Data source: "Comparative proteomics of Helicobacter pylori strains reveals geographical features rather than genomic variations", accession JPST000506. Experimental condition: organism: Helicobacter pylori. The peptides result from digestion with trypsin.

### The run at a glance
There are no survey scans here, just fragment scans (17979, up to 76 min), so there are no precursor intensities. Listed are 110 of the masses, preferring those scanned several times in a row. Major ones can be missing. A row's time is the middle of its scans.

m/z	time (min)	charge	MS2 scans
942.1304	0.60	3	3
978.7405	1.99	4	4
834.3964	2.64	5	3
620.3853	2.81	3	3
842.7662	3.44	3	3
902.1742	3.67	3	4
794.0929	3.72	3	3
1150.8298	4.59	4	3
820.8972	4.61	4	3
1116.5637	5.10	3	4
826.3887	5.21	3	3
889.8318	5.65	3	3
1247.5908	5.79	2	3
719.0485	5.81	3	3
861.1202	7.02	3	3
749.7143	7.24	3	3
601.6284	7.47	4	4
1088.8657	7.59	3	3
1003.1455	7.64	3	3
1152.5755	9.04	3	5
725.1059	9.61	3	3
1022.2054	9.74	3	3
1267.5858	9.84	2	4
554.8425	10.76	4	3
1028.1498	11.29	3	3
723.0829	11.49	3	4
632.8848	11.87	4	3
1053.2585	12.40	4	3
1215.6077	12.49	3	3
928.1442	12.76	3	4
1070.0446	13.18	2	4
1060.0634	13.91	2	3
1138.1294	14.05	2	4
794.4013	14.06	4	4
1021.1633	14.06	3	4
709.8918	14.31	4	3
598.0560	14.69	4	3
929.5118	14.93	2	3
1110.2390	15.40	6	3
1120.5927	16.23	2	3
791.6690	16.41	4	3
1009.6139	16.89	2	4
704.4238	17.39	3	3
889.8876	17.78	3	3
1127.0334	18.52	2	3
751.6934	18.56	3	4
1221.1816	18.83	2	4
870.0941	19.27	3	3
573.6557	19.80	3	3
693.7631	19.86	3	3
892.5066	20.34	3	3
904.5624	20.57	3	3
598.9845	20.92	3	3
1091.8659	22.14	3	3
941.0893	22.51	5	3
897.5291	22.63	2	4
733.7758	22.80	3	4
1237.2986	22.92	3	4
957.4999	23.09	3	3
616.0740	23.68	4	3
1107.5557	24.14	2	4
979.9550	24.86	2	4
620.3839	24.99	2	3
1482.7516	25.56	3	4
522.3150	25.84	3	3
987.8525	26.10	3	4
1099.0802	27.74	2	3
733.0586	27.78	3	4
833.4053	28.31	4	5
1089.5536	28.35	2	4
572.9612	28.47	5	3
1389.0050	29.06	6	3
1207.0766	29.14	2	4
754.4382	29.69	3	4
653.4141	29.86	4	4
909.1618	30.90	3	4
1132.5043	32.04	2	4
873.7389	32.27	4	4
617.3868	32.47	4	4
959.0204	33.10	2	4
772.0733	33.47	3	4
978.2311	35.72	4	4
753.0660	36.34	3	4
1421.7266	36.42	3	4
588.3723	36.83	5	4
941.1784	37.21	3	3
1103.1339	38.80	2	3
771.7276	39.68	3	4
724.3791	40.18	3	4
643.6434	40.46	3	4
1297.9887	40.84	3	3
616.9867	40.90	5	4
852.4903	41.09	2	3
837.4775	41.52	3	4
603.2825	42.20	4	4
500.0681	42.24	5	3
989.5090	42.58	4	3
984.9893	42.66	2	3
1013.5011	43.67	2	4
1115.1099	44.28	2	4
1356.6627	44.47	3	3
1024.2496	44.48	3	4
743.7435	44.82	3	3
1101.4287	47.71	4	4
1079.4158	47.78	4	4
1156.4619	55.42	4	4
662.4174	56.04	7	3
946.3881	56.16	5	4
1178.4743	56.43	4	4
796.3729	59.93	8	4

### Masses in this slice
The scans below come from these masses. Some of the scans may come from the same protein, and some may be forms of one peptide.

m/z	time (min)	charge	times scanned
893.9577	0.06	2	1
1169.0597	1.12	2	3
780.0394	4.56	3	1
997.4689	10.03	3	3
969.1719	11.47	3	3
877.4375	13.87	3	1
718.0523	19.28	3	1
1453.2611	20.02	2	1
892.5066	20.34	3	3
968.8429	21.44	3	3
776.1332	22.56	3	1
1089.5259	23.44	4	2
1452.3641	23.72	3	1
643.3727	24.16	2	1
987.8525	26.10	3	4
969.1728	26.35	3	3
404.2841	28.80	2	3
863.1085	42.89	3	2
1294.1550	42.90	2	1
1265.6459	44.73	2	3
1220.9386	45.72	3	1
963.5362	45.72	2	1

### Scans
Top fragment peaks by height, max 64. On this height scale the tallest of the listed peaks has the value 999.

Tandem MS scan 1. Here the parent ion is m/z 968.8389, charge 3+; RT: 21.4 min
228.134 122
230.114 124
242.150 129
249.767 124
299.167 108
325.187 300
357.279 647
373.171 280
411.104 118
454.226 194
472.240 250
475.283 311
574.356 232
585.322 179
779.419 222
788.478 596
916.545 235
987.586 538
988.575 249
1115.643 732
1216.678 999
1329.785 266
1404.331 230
Possible identities:
#1 TTTSVIDTTNDAQNLLTQAQTIVNTLK 0.90
From: HopQ (hopQ, Q3KRW5)
Fragment matches:
ion	m/z
y4+	475.283
y5+	574.356
y7+	788.478
y8+	916.545
y9+	987.586
y10+	1115.643
y11+	1216.678
y12+	1329.785
b4-H2O+	373.171
b5-H2O+	472.240
b6-H2O+	585.322
int NL	228.134
int TQ	230.114

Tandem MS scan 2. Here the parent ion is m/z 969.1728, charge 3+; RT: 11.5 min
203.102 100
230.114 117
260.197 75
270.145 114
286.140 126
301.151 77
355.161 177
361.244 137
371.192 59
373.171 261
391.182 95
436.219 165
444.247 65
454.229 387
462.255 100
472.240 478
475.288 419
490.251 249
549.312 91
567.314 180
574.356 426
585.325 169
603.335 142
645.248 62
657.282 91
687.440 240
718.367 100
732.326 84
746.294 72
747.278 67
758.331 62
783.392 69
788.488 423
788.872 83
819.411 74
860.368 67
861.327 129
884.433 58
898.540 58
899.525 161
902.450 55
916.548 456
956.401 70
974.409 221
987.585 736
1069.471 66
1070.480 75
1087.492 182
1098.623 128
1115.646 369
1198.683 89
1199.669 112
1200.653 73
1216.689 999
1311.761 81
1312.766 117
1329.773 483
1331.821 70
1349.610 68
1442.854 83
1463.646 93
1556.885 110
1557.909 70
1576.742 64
Relative to scan 1, the neutral mass is about 1.00 Da heavier. Shared peaks include scan 1's y4+, y5+, y7+, y8+, y9+, y10+, y11+ and y12+.
Possible identities:
#1 TTTSVIDTTN(+0.98)DAQNLLTQAQTIVNTLK 0.70
#2 TTTSVIDTTNDAQ(+0.98)NLLTQAQTIVNTLK 0.20
These differ only in where the modification sits.
From: HopQ (hopQ, Q3KRW5)
Fragment matches (best match):
ion	m/z
y2+	260.197
y3+	361.244
y4+	475.288
y5+	574.356
y6+	687.440
y7+	788.488
y8+	916.548
y9+	987.585
y10+	1115.646
y11+	1216.689
y12+	1329.773
y13+	1442.854
b2+	203.102
b4+	391.182
b5+	490.251
b6+	603.335
b7+	718.367
b8+	819.411
b13+	1349.610
b14+	1463.646
b15+	1576.742
y8-H2O+	898.540
y8-NH3+	899.525
y10-NH3+	1098.623
y11-H2O+	1198.683
y11-NH3+	1199.669
y12-H2O+	1311.761
b3-H2O+	286.140
b4-H2O+	373.171
b5-H2O+	472.240
b6-H2O+	585.325
b9-H2O+	902.450
a5+	462.255
int TQ	230.114
int TQA	301.151
y12-H2O+ 13C	1312.766

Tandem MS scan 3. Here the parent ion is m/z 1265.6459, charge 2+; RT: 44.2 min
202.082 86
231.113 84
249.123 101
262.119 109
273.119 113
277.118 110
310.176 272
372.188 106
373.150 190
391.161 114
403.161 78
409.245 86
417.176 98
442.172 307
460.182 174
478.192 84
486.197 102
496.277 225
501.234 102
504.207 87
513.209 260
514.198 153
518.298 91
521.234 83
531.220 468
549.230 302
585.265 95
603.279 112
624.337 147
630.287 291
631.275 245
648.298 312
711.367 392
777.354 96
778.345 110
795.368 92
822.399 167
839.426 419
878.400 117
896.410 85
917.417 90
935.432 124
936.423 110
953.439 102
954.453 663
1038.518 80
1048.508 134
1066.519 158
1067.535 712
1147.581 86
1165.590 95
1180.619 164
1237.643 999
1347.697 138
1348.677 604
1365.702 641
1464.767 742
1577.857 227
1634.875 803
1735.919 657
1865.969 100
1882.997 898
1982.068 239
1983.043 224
Possible identities:
#1 EFNSAVFTGLVQGIIDQSQSVYK 0.99
From: a variant or close relative of Adhesin (alpA, A0PAR8)
Fragment matches:
ion	m/z
y2+	310.176
y3+	409.245
y4+	496.277
y5+	624.337
y6+	711.367
y7+	839.426
y8+	954.453
y9+	1067.535
y10+	1180.619
y11+	1237.643
y12+	1365.702
y13+	1464.767
y14+	1577.857
y15+	1634.875
y16+	1735.919
y17+	1882.997
y18+	1982.068
b2+	277.118
b3+	391.161
b4+	478.192
b5+	549.230
b6+	648.298
b7+	795.368
b8+	896.410
b9+	953.439
b10+	1066.519
b11+	1165.590
y7-NH3+	822.399
y12-H2O+	1347.697
y12-NH3+	1348.677
y17-NH3+	1865.969
b3-H2O+	373.150
b4-H2O+	460.182
b5-H2O+	531.220
b6-H2O+	630.287
b6-NH3+	631.275
b7-H2O+	777.354
b7-NH3+	778.345
b8-H2O+	878.400
b9-H2O+	935.432
b10-H2O+	1048.508
b11-H2O+	1147.581
a2+	249.123
a5+	521.234
int NS	202.082
int FN	262.119
int NSA	273.119
int NSAV	372.188

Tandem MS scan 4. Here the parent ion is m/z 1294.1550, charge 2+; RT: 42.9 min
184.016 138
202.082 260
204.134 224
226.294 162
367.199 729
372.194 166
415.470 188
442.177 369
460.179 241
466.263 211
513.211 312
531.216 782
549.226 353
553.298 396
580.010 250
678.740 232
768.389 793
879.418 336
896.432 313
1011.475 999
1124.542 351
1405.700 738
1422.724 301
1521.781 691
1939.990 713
Possible identities: no reliable match

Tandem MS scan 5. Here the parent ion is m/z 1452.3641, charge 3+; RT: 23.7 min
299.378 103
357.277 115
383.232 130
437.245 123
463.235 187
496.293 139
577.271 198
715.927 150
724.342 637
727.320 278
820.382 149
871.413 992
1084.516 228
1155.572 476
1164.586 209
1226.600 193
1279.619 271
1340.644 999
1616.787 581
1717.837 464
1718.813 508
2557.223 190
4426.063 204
Possible identities:
#1 VLSTIGSQTNYGTNTNFPNMQQQLTYLNAANVFFNAMNK 0.90
From: Adhesin (alpA, A0PAR8)
Fragment matches:
ion	m/z
y4+	463.235
y5+	577.271
y6+	724.342
y7+	871.413
y9+	1084.516
y10+	1155.572
y11+	1226.600
y12+	1340.644
y14+	1616.787
y15+	1717.837
y22+	2557.223
b11+	1164.586
b4-H2O+	383.232
int PNMQQQ	727.320

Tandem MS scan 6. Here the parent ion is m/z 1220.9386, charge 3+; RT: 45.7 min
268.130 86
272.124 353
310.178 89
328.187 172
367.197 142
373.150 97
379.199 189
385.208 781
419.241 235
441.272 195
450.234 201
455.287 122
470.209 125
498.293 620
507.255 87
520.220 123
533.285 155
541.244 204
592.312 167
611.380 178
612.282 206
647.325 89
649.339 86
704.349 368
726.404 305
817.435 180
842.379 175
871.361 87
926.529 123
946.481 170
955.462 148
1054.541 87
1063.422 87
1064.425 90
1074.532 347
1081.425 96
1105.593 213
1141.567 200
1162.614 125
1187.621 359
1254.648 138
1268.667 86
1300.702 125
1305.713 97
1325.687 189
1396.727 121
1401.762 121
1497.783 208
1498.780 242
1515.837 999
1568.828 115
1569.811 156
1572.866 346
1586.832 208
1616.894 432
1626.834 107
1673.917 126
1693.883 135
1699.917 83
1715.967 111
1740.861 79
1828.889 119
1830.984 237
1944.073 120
Possible identities:
#1 TSTADFN(+0.98)NQTPQINQAQTLANTLIQELGNNPFR 0.35
#2 TSTADFNN(+0.98)QTPQINQAQTLANTLIQELGNNPFR 0.30
#3 TSTADFNNQ(+0.98)TPQINQAQTLANTLIQELGNNPFR 0.10
These differ only in where the modification sits.
From: a variant or close relative of HopQ (hopQ, Q3KRW5), if the peptide is right
Fragment matches (best match):
ion	m/z
y3+	419.241
y4+	533.285
y5+	647.325
y6+	704.349
y7+	817.435
y8+	946.481
y9+	1074.532
y10+	1187.621
y11+	1300.702
y12+	1401.762
y14+	1586.832
y15+	1699.917
y13-H2O+	1497.783
y13-NH3+	1498.780
y14-H2O+	1568.828
y14-NH3+	1569.811
y25-NH3++	1396.727
b3-H2O+	272.124
b10-NH3+	1064.425

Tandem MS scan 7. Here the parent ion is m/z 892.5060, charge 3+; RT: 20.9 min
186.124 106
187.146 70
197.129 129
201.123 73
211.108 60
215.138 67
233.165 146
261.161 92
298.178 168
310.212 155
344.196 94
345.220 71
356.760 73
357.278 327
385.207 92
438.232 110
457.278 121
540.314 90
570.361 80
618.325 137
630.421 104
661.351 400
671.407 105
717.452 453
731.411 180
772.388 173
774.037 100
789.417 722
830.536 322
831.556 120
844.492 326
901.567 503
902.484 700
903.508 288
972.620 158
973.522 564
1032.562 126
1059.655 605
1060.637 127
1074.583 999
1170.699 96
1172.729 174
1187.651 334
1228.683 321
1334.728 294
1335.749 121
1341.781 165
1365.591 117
Possible identities:
#1 IKNDFLISTPVIFITALQDNATLK 0.99
From: Transcriptional regulatory protein CrdR (crdR, O25918)
Fragment matches:
ion	m/z
y6+	661.351
y7+	789.417
y8+	902.484
y9+	973.522
y10+	1074.583
y11+	1187.651
y12+	1334.728
b5+	618.325
b6+	731.411
b7+	844.492
b9+	1032.562
b11+	1228.683
b12+	1341.781
y7-NH3+	772.388
int PV	197.129
int IS	201.123
int IT	215.138
int FL-CO	233.165
int FL	261.161
int TPV	298.178
int PVI	310.212
int STPV	385.207
int PVIF	457.278
int PVIFI	570.361
int PVIFIT	671.407

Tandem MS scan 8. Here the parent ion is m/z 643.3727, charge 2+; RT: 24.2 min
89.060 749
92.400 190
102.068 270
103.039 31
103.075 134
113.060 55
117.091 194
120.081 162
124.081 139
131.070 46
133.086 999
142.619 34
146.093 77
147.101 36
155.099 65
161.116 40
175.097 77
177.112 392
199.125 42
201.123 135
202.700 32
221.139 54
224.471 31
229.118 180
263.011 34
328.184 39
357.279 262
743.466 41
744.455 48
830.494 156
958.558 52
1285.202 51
Possible identities:
#1 DLVQSAIDLIAK 0.80
From: Aminopeptidase P family protein (HG562_02295, A0AAE7P767), if the peptide is right
Fragment matches:
ion	m/z
y7+	743.466
y8+	830.494
y9+	958.558
b2+	229.118
b3+	328.184
a2+	201.123

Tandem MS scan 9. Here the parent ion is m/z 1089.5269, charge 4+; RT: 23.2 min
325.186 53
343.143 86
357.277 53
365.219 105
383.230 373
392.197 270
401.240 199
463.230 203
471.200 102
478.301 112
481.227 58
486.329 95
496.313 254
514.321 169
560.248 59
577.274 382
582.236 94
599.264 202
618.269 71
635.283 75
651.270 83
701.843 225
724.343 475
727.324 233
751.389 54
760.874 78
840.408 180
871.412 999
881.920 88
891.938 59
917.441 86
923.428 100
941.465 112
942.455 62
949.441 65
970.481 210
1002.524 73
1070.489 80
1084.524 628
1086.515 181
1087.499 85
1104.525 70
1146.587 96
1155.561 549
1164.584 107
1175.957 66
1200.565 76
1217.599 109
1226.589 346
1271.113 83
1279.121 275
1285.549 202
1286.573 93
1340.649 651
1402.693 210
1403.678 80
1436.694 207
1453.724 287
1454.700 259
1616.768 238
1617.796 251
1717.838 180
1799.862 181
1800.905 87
Same neutral mass as scan 5, in a different charge state. The peaks in common include that scan's y6+, y7+, y9+, y10+, y11+, y12+, y14+ and y15+.
Possible identities:
#1 VLSTIGSQTNYGTNTNFPNMQQQLTYLNAANVFFNAMNK 0.90
From: Adhesin (alpA, A0PAR8)
Fragment matches:
ion	m/z
y3+	392.197
y4+	463.230
y5+	577.274
y6+	724.343
y7+	871.412
y8+	970.481
y9+	1084.524
y10+	1155.561
y11+	1226.589
y12+	1340.649
y13+	1453.724
y14+	1616.768
y15+	1717.838
y22++	1279.121
b4+	401.240
b5+	514.321
b11+	1164.584
b14+	1436.694
y5-NH3+	560.248
b4-H2O+	383.230
b5-H2O+	496.313
b11-H2O+	1146.587
a5+	486.329
int PNM	343.143
int PNMQ	471.200
int PNMQQ	599.264

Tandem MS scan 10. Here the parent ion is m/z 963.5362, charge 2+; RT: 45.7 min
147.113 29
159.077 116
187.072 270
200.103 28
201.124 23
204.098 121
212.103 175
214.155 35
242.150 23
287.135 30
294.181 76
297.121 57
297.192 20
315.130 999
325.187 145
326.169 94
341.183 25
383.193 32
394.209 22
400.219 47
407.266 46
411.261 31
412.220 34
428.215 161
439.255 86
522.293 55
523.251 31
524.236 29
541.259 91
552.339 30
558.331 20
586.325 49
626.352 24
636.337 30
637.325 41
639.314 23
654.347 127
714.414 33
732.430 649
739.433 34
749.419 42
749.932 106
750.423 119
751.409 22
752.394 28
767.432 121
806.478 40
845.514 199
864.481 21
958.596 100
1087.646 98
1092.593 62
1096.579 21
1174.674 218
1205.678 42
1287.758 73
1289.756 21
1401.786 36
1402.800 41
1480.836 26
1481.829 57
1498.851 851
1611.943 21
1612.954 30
Possible identities:
#1 DAQIPNLSEILPLDIFK 0.99
From: Phenylalanine--tRNA ligase beta subunit (pheT, P56145)
Fragment matches:
ion	m/z
y1+	147.113
y2+	294.181
y3+	407.266
y4+	522.293
y6+	732.430
y7+	845.514
y8+	958.596
y9+	1087.646
y10+	1174.674
y11+	1287.758
y13+	1498.851
y13++	749.932
y14+	1611.943
y14++	806.478
b2+	187.072
b3+	315.130
b4+	428.215
b6+	639.314
b7+	752.394
y6-H2O+	714.414
y13-H2O+	1480.836
y13-NH3+	1481.829
b3-H2O+	297.121
a2+	159.077
a3+	287.135
a4+	400.219
int AQ	200.103
int LS	201.124
int PN	212.103
int QI-CO	214.155
int QI	242.150
int IPN	325.187
int PLD	326.169
int PNLS	412.220
int LPLD	439.255
int PNLSE	541.259
int PLDIF	586.325
int PNLSEI	654.347
y14+ 13C	1612.954

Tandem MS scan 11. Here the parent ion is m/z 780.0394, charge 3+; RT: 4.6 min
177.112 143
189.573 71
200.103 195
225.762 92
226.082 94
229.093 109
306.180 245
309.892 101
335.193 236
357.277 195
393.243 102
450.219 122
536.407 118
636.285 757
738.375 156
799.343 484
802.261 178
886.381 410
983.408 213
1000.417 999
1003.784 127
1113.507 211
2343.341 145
Possible identities:
#1 GAAFYQVINNFINSYGQ(+0.98)DTSK 0.90
From: TonB-dependent receptor (F7218_02900, A0A7K1P045)
Fragment matches:
ion	m/z
y3+	335.193
y4+	450.219
y6+	636.285
y7+	799.343
y8+	886.381
y9+	1000.417
y10+	1113.507
b3+	200.103
y9-NH3+	983.408
int NN	229.093

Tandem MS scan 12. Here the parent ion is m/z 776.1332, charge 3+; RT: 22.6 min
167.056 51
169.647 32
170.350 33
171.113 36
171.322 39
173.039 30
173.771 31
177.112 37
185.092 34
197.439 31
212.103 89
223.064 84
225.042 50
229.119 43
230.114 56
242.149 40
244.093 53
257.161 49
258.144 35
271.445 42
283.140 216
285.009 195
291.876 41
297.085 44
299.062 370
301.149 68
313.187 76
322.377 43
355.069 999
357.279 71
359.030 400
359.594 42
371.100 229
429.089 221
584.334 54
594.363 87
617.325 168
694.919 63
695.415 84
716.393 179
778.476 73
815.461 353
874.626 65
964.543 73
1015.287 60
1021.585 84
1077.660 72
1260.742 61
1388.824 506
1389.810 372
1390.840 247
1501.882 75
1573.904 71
Possible identities:
#1 (+57.02)-ATALGLAVAIPTLIAYNSLLRK 0.30
From: Biopolymer transport protein ExbB (exbB, O25897), if the peptide is right
Fragment matches:
ion	m/z
y8+	964.543
y9+	1077.660
y12+	1388.824
y12++	694.919
y13+	1501.882
b2+	230.114
b3+	301.149
b6+	584.334
y14-NH3++	778.476
b2-H2O+	212.103
b3-H2O+	283.140
int ALG	242.149
y12++ 13C	695.415

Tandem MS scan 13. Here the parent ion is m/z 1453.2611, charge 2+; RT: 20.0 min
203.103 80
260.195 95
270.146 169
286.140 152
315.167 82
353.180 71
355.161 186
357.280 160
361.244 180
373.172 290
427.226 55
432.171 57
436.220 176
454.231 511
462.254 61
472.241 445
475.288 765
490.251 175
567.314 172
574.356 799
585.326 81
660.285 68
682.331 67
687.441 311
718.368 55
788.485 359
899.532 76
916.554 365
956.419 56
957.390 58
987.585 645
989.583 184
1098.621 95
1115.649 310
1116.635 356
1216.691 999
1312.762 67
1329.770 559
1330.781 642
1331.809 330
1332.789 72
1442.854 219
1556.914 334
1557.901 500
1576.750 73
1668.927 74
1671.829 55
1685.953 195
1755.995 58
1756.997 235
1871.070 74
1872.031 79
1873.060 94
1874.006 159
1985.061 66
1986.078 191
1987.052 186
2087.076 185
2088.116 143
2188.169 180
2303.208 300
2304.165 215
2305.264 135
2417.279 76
Relative to scan 1, the neutral mass is about 1.01 Da heavier. Recurring here: that scan's y4+, y5+, y7+, y8+, y9+, y10+, y11+ and y12+.
Possible identities:
#1 TTTSVIDTTNDAQN(+0.98)LLTQAQTIVNTLK 0.65
#2 TTTSVIDTTNDAQ(+0.98)NLLTQAQTIVNTLK 0.30
These differ only in where the modification sits.
From: HopQ (hopQ, Q3KRW5)
Fragment matches (best match):
ion	m/z
y2+	260.195
y3+	361.244
y4+	475.288
y5+	574.356
y6+	687.441
y7+	788.485
y8+	916.554
y9+	987.585
y10+	1115.649
y11+	1216.691
y12+	1329.770
y13+	1442.854
y14+	1557.901
y15+	1685.953
y16+	1756.997
y17+	1872.031
y18+	1986.078
y19+	2087.076
y20+	2188.169
y21+	2303.208
b2+	203.103
b5+	490.251
b7+	718.368
b15+	1576.750
y8-NH3+	899.532
y10-NH3+	1098.621
y12-NH3+	1312.762
y15-NH3+	1668.927
b3-H2O+	286.140
b4-H2O+	373.172
b5-H2O+	472.241
b6-H2O+	585.326
b16-H2O+	1671.829
a5+	462.254
int VNT	315.167
int DTTN	432.171
y12+ 13C	1330.781

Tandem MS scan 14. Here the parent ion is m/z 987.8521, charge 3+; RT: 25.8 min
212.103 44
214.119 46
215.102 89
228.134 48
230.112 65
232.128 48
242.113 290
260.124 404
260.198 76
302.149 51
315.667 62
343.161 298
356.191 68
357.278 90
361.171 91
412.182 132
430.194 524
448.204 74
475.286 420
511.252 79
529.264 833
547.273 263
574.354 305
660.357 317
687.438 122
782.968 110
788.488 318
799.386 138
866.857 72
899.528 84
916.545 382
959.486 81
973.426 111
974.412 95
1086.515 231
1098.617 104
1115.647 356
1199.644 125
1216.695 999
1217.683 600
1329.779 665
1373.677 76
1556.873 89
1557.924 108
Compared with scan 1, this peptide measures about 57.04 Da heavier. Shared peaks include scan 1's y4+, y5+, y7+, y8+, y10+, y11+ and y12+.
Possible identities:
#1 (+57.02)-TTTSVIDTTNDAQNLLTQAQTIVNTLK 0.75
From: HopQ (hopQ, Q3KRW5), if the peptide is right
Fragment matches:
ion	m/z
y2+	260.198
y4+	475.286
y5+	574.354
y6+	687.438
y7+	788.488
y8+	916.545
y10+	1115.647
y11+	1216.695
y12+	1329.779
y14+	1556.873
b2+	260.124
b3+	361.171
b4+	448.204
b5+	547.273
b6+	660.357
y8-NH3+	899.528
y10-NH3+	1098.617
y11-NH3+	1199.644
b2-H2O+	242.113
b3-H2O+	343.161
b4-H2O+	430.194
b5-H2O+	529.264
b9-H2O+	959.486
a2+	232.128
int TQ-H2O	212.103
int VN	214.119
int NL	228.134
int TQ	230.112
int QNL	356.191

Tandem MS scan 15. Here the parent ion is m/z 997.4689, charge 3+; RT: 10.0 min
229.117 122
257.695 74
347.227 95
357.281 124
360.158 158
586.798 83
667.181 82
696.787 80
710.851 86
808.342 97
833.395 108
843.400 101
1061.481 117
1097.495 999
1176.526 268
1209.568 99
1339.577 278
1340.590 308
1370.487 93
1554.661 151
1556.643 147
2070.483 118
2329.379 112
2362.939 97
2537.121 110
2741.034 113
Possible identities:
#1 DLMLQNQIFSFVSQYDNNNQDESLK 0.90
From: IS701 family transposase (BIZ48_03930, A0A1Q9J9N5)
Fragment matches:
ion	m/z
y3+	347.227
y7+	833.395
y9+	1061.481
y11+	1339.577
y13+	1554.661
b2+	229.117
b3+	360.158
b7+	843.400
y11+ 13C	1340.590

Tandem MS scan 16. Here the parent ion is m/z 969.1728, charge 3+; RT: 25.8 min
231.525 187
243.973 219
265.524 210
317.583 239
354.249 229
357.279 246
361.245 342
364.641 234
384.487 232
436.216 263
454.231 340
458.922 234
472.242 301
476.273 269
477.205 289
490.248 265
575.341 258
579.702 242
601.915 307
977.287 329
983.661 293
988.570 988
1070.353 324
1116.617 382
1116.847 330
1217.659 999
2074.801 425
Compared with scan 1, the neutral mass is about 1.00 Da heavier. Moved by the same mass: scan 1's y4+ to 476.273, y9+ to 988.570, y11+ to 1217.659.
Possible identities:
#1 TTTSVIDTTNDAQNLLTQAQTIVN(+0.98)TLK 0.90
From: HopQ (hopQ, Q3KRW5)
Fragment matches:
ion	m/z
y3+	361.245
y4+	476.273
y5+	575.341
y9+	988.570
y10+	1116.617
y11+	1217.659
b5+	490.248
b5-H2O+	472.242

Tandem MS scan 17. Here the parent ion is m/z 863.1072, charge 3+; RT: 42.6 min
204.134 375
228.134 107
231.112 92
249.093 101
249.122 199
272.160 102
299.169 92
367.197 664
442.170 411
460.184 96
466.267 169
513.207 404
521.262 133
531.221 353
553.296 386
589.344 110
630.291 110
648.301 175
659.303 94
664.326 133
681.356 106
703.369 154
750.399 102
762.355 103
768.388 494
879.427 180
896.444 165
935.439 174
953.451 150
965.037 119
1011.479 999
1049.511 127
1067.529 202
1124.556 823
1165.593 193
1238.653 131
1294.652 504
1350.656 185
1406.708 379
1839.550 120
Possible identities: not identified

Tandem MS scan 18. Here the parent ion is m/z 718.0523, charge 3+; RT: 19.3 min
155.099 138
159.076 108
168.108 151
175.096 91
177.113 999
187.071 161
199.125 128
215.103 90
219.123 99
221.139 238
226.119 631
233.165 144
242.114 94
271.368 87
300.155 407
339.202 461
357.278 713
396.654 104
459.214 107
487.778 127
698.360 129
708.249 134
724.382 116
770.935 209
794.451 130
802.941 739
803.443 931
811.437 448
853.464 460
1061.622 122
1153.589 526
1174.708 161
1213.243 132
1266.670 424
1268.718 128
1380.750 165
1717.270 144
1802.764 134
Possible identities:
#1 ADLFTPQLINEVIEM(+15.99)FKK 0.90
From: a variant or close relative of Ribonucleoside-diphosphate reductase subunit beta (nrdB, P55983)
Fragment matches:
ion	m/z
y5+	698.360
y6+	811.437
y9+	1153.589
y10+	1266.670
y13++	802.941
y14++	853.464
b2+	187.071
b3+	300.155
y13-CH4SO++	770.935
a2+	159.076
int PQL	339.202
y13++ 13C	803.443

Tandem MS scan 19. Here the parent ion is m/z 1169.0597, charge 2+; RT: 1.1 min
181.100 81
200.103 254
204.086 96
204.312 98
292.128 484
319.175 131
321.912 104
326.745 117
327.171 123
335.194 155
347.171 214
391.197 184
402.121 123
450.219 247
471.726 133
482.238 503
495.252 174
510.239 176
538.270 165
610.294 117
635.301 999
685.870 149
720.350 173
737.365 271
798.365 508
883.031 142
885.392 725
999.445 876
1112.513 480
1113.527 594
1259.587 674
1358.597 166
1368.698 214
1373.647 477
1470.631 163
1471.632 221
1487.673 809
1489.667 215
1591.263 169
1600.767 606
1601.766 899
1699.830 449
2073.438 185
Against scan 11, this peptide measures about 0.99 Da lighter. The peaks in common include that scan's b3+, y3+ and y4+. Shifted by that mass: that scan's y6+ to 635.301, y7+ to 798.365, y8+ to 885.392, y9+ to 999.445, y10+ to 1112.513.
Possible identities:
#1 GAAFYQVINNFINSYGQDTSK 0.99
From: TonB-dependent receptor (F7218_02900, A0A7K1P045)
Fragment matches:
ion	m/z
y3+	335.194
y4+	450.219
y6+	635.301
y7+	798.365
y8+	885.392
y9+	999.445
y10+	1112.513
y11+	1259.587
y12+	1373.647
y13+	1487.673
y14+	1600.767
y15+	1699.830
b3+	200.103
b4+	347.171
b5+	510.239
b7+	737.365
y13-NH3+	1470.631
a4+	319.175
a5+	482.238
int YQ	292.128
int YQV	391.197
int FYQV	538.270
y13-NH3+ 13C	1471.632
y14+ 13C	1601.766

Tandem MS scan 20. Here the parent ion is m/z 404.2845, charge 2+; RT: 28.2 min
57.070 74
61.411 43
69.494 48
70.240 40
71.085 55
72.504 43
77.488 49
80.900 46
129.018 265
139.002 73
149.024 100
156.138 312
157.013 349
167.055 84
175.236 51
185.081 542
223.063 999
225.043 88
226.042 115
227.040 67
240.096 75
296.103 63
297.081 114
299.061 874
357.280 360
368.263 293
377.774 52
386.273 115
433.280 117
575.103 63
Possible identities: none found

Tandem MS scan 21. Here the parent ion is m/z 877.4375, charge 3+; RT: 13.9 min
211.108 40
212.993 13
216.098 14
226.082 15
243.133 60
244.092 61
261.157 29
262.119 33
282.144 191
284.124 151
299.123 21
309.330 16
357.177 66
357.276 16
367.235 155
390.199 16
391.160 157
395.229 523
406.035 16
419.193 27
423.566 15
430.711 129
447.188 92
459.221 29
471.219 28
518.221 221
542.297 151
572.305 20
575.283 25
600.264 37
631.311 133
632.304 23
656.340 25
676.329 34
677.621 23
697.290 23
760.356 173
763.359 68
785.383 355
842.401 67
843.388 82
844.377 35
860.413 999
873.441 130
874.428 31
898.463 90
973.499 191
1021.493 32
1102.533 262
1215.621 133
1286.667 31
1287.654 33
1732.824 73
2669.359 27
Possible identities:
#1 LN(-17.03)AIFNEIPADYAIELPSTNAENK 0.70
From: DsbA family protein (EC518_00640, A0A0L0PMH8), if the peptide is right
Fragment matches:
ion	m/z
y2+	261.157
y3+	390.199
y5+	575.283
y6+	676.329
y7+	763.359
y8+	860.413
y8++	430.711
y9+	973.499
y10+	1102.533
y11+	1215.621
y12+	1286.667
y16+	1732.824
b2+	211.108
b3+	282.144
b4+	395.229
b5+	542.297
b6+	656.340
b7+	785.383
b8+	898.463
y8-H2O+	842.401
y8-NH3+	843.388
a4+	367.235
int TN	216.098
int NE-H2O	226.082
int EI	243.133
int NE	244.092
int FN	262.119
int PAD	284.124
int NEI	357.177
int FNE	391.160
int PADY	447.188
int PSTNA	471.219
int PADYA	518.221
int PSTNAE	600.264
int PADYAI	631.311

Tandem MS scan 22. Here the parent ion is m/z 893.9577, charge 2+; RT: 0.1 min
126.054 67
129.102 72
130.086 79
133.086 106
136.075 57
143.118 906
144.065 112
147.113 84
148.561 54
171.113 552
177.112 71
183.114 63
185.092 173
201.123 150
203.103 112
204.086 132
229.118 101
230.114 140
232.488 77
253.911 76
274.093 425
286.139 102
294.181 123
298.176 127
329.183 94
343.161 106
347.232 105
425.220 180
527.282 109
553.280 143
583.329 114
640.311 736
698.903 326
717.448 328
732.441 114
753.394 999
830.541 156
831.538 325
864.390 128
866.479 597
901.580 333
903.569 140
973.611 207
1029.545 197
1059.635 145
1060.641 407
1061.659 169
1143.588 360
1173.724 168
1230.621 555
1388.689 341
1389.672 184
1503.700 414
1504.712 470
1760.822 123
Possible identities:
#1 GILN(+0.98)GTSNYILSQMFK 0.90
From: Homoserine dehydrogenase (hom, Q9ZL20)
Fragment matches:
ion	m/z
y1+	147.113
y2+	294.181
y3+	425.220
y4+	553.280
y5+	640.311
y6+	753.394
y7+	866.479
y8+	1029.545
y9+	1143.588
y10+	1230.621
y12+	1388.689
b2+	171.113
y1-H2O+	129.102
y1-NH3+	130.086
a2+	143.118
int LS-H2O	183.114
int LS	201.123
int LN(+0.98)	229.118
int LN(+0.98)G	286.139
int LSQ	329.183
Imm-Y	136.075

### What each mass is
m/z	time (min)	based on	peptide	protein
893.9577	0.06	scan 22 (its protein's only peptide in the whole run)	GILN(+0.98)GTSNYILSQMFK	hom (rests on one peptide)
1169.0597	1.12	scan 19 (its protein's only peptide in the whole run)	GAAFYQVINNFINSYGQDTSK	TonB-dependent receptor (A0A7K1P045) (rests on one peptide)
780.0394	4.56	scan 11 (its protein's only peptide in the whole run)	GAAFYQVINNFINSYGQ(+0.98)DTSK	TonB-dependent receptor (A0A7K1P045) (rests on one peptide)
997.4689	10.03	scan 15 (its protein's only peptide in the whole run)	DLMLQNQIFSFVSQYDNNNQDESLK	IS701 family transposase (A0A1Q9J9N5) (rests on one peptide)
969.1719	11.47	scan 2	TTTSVIDTTN(+0.98)DAQNLLTQAQTIVNTLK (site uncertain)	hopQ
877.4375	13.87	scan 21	LN(-17.03)AIFNEIPADYAIELPSTNAENK (uncertain)	DsbA family protein (A0A0L0PMH8), if the peptide is right
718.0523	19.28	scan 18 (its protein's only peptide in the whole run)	ADLFTPQLINEVIEM(+15.99)FKK	a variant or close relative of nrdB (rests on one peptide)
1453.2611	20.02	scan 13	TTTSVIDTTNDAQN(+0.98)LLTQAQTIVNTLK (site uncertain)	hopQ
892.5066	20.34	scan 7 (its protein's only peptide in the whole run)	IKNDFLISTPVIFITALQDNATLK	crdR (rests on one peptide)
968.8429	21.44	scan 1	TTTSVIDTTNDAQNLLTQAQTIVNTLK	hopQ
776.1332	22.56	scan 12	(+57.02)-ATALGLAVAIPTLIAYNSLLRK (only a guess)	exbB, if the peptide is right
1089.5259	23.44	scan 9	VLSTIGSQTNYGTNTNFPNMQQQLTYLNAANVFFNAMNK	alpA
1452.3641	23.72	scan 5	VLSTIGSQTNYGTNTNFPNMQQQLTYLNAANVFFNAMNK	alpA
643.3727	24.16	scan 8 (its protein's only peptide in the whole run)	DLVQSAIDLIAK (uncertain)	Aminopeptidase P family protein (A0AAE7P767), if the peptide is right (rests on one peptide)
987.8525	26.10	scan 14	(+57.02)-TTTSVIDTTNDAQNLLTQAQTIVNTLK (uncertain)	hopQ, if the peptide is right
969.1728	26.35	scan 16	TTTSVIDTTNDAQNLLTQAQTIVN(+0.98)TLK	hopQ
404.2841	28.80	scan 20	unlabelled	-
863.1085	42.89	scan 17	unlabelled	-
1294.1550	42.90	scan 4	unlabelled	-
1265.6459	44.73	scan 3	EFNSAVFTGLVQGIIDQSQSVYK	a variant or close relative of alpA
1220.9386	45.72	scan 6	TSTADFN(+0.98)NQTPQINQAQTLANTLIQELGNNPFR (only a guess)	a variant or close relative of hopQ, if the peptide is right
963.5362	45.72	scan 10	DAQIPNLSEILPLDIFK	pheT

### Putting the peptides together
- Scans 3, 5 and 9: 2 peptides of Adhesin (alpA, A0PAR8) or of its close relatives.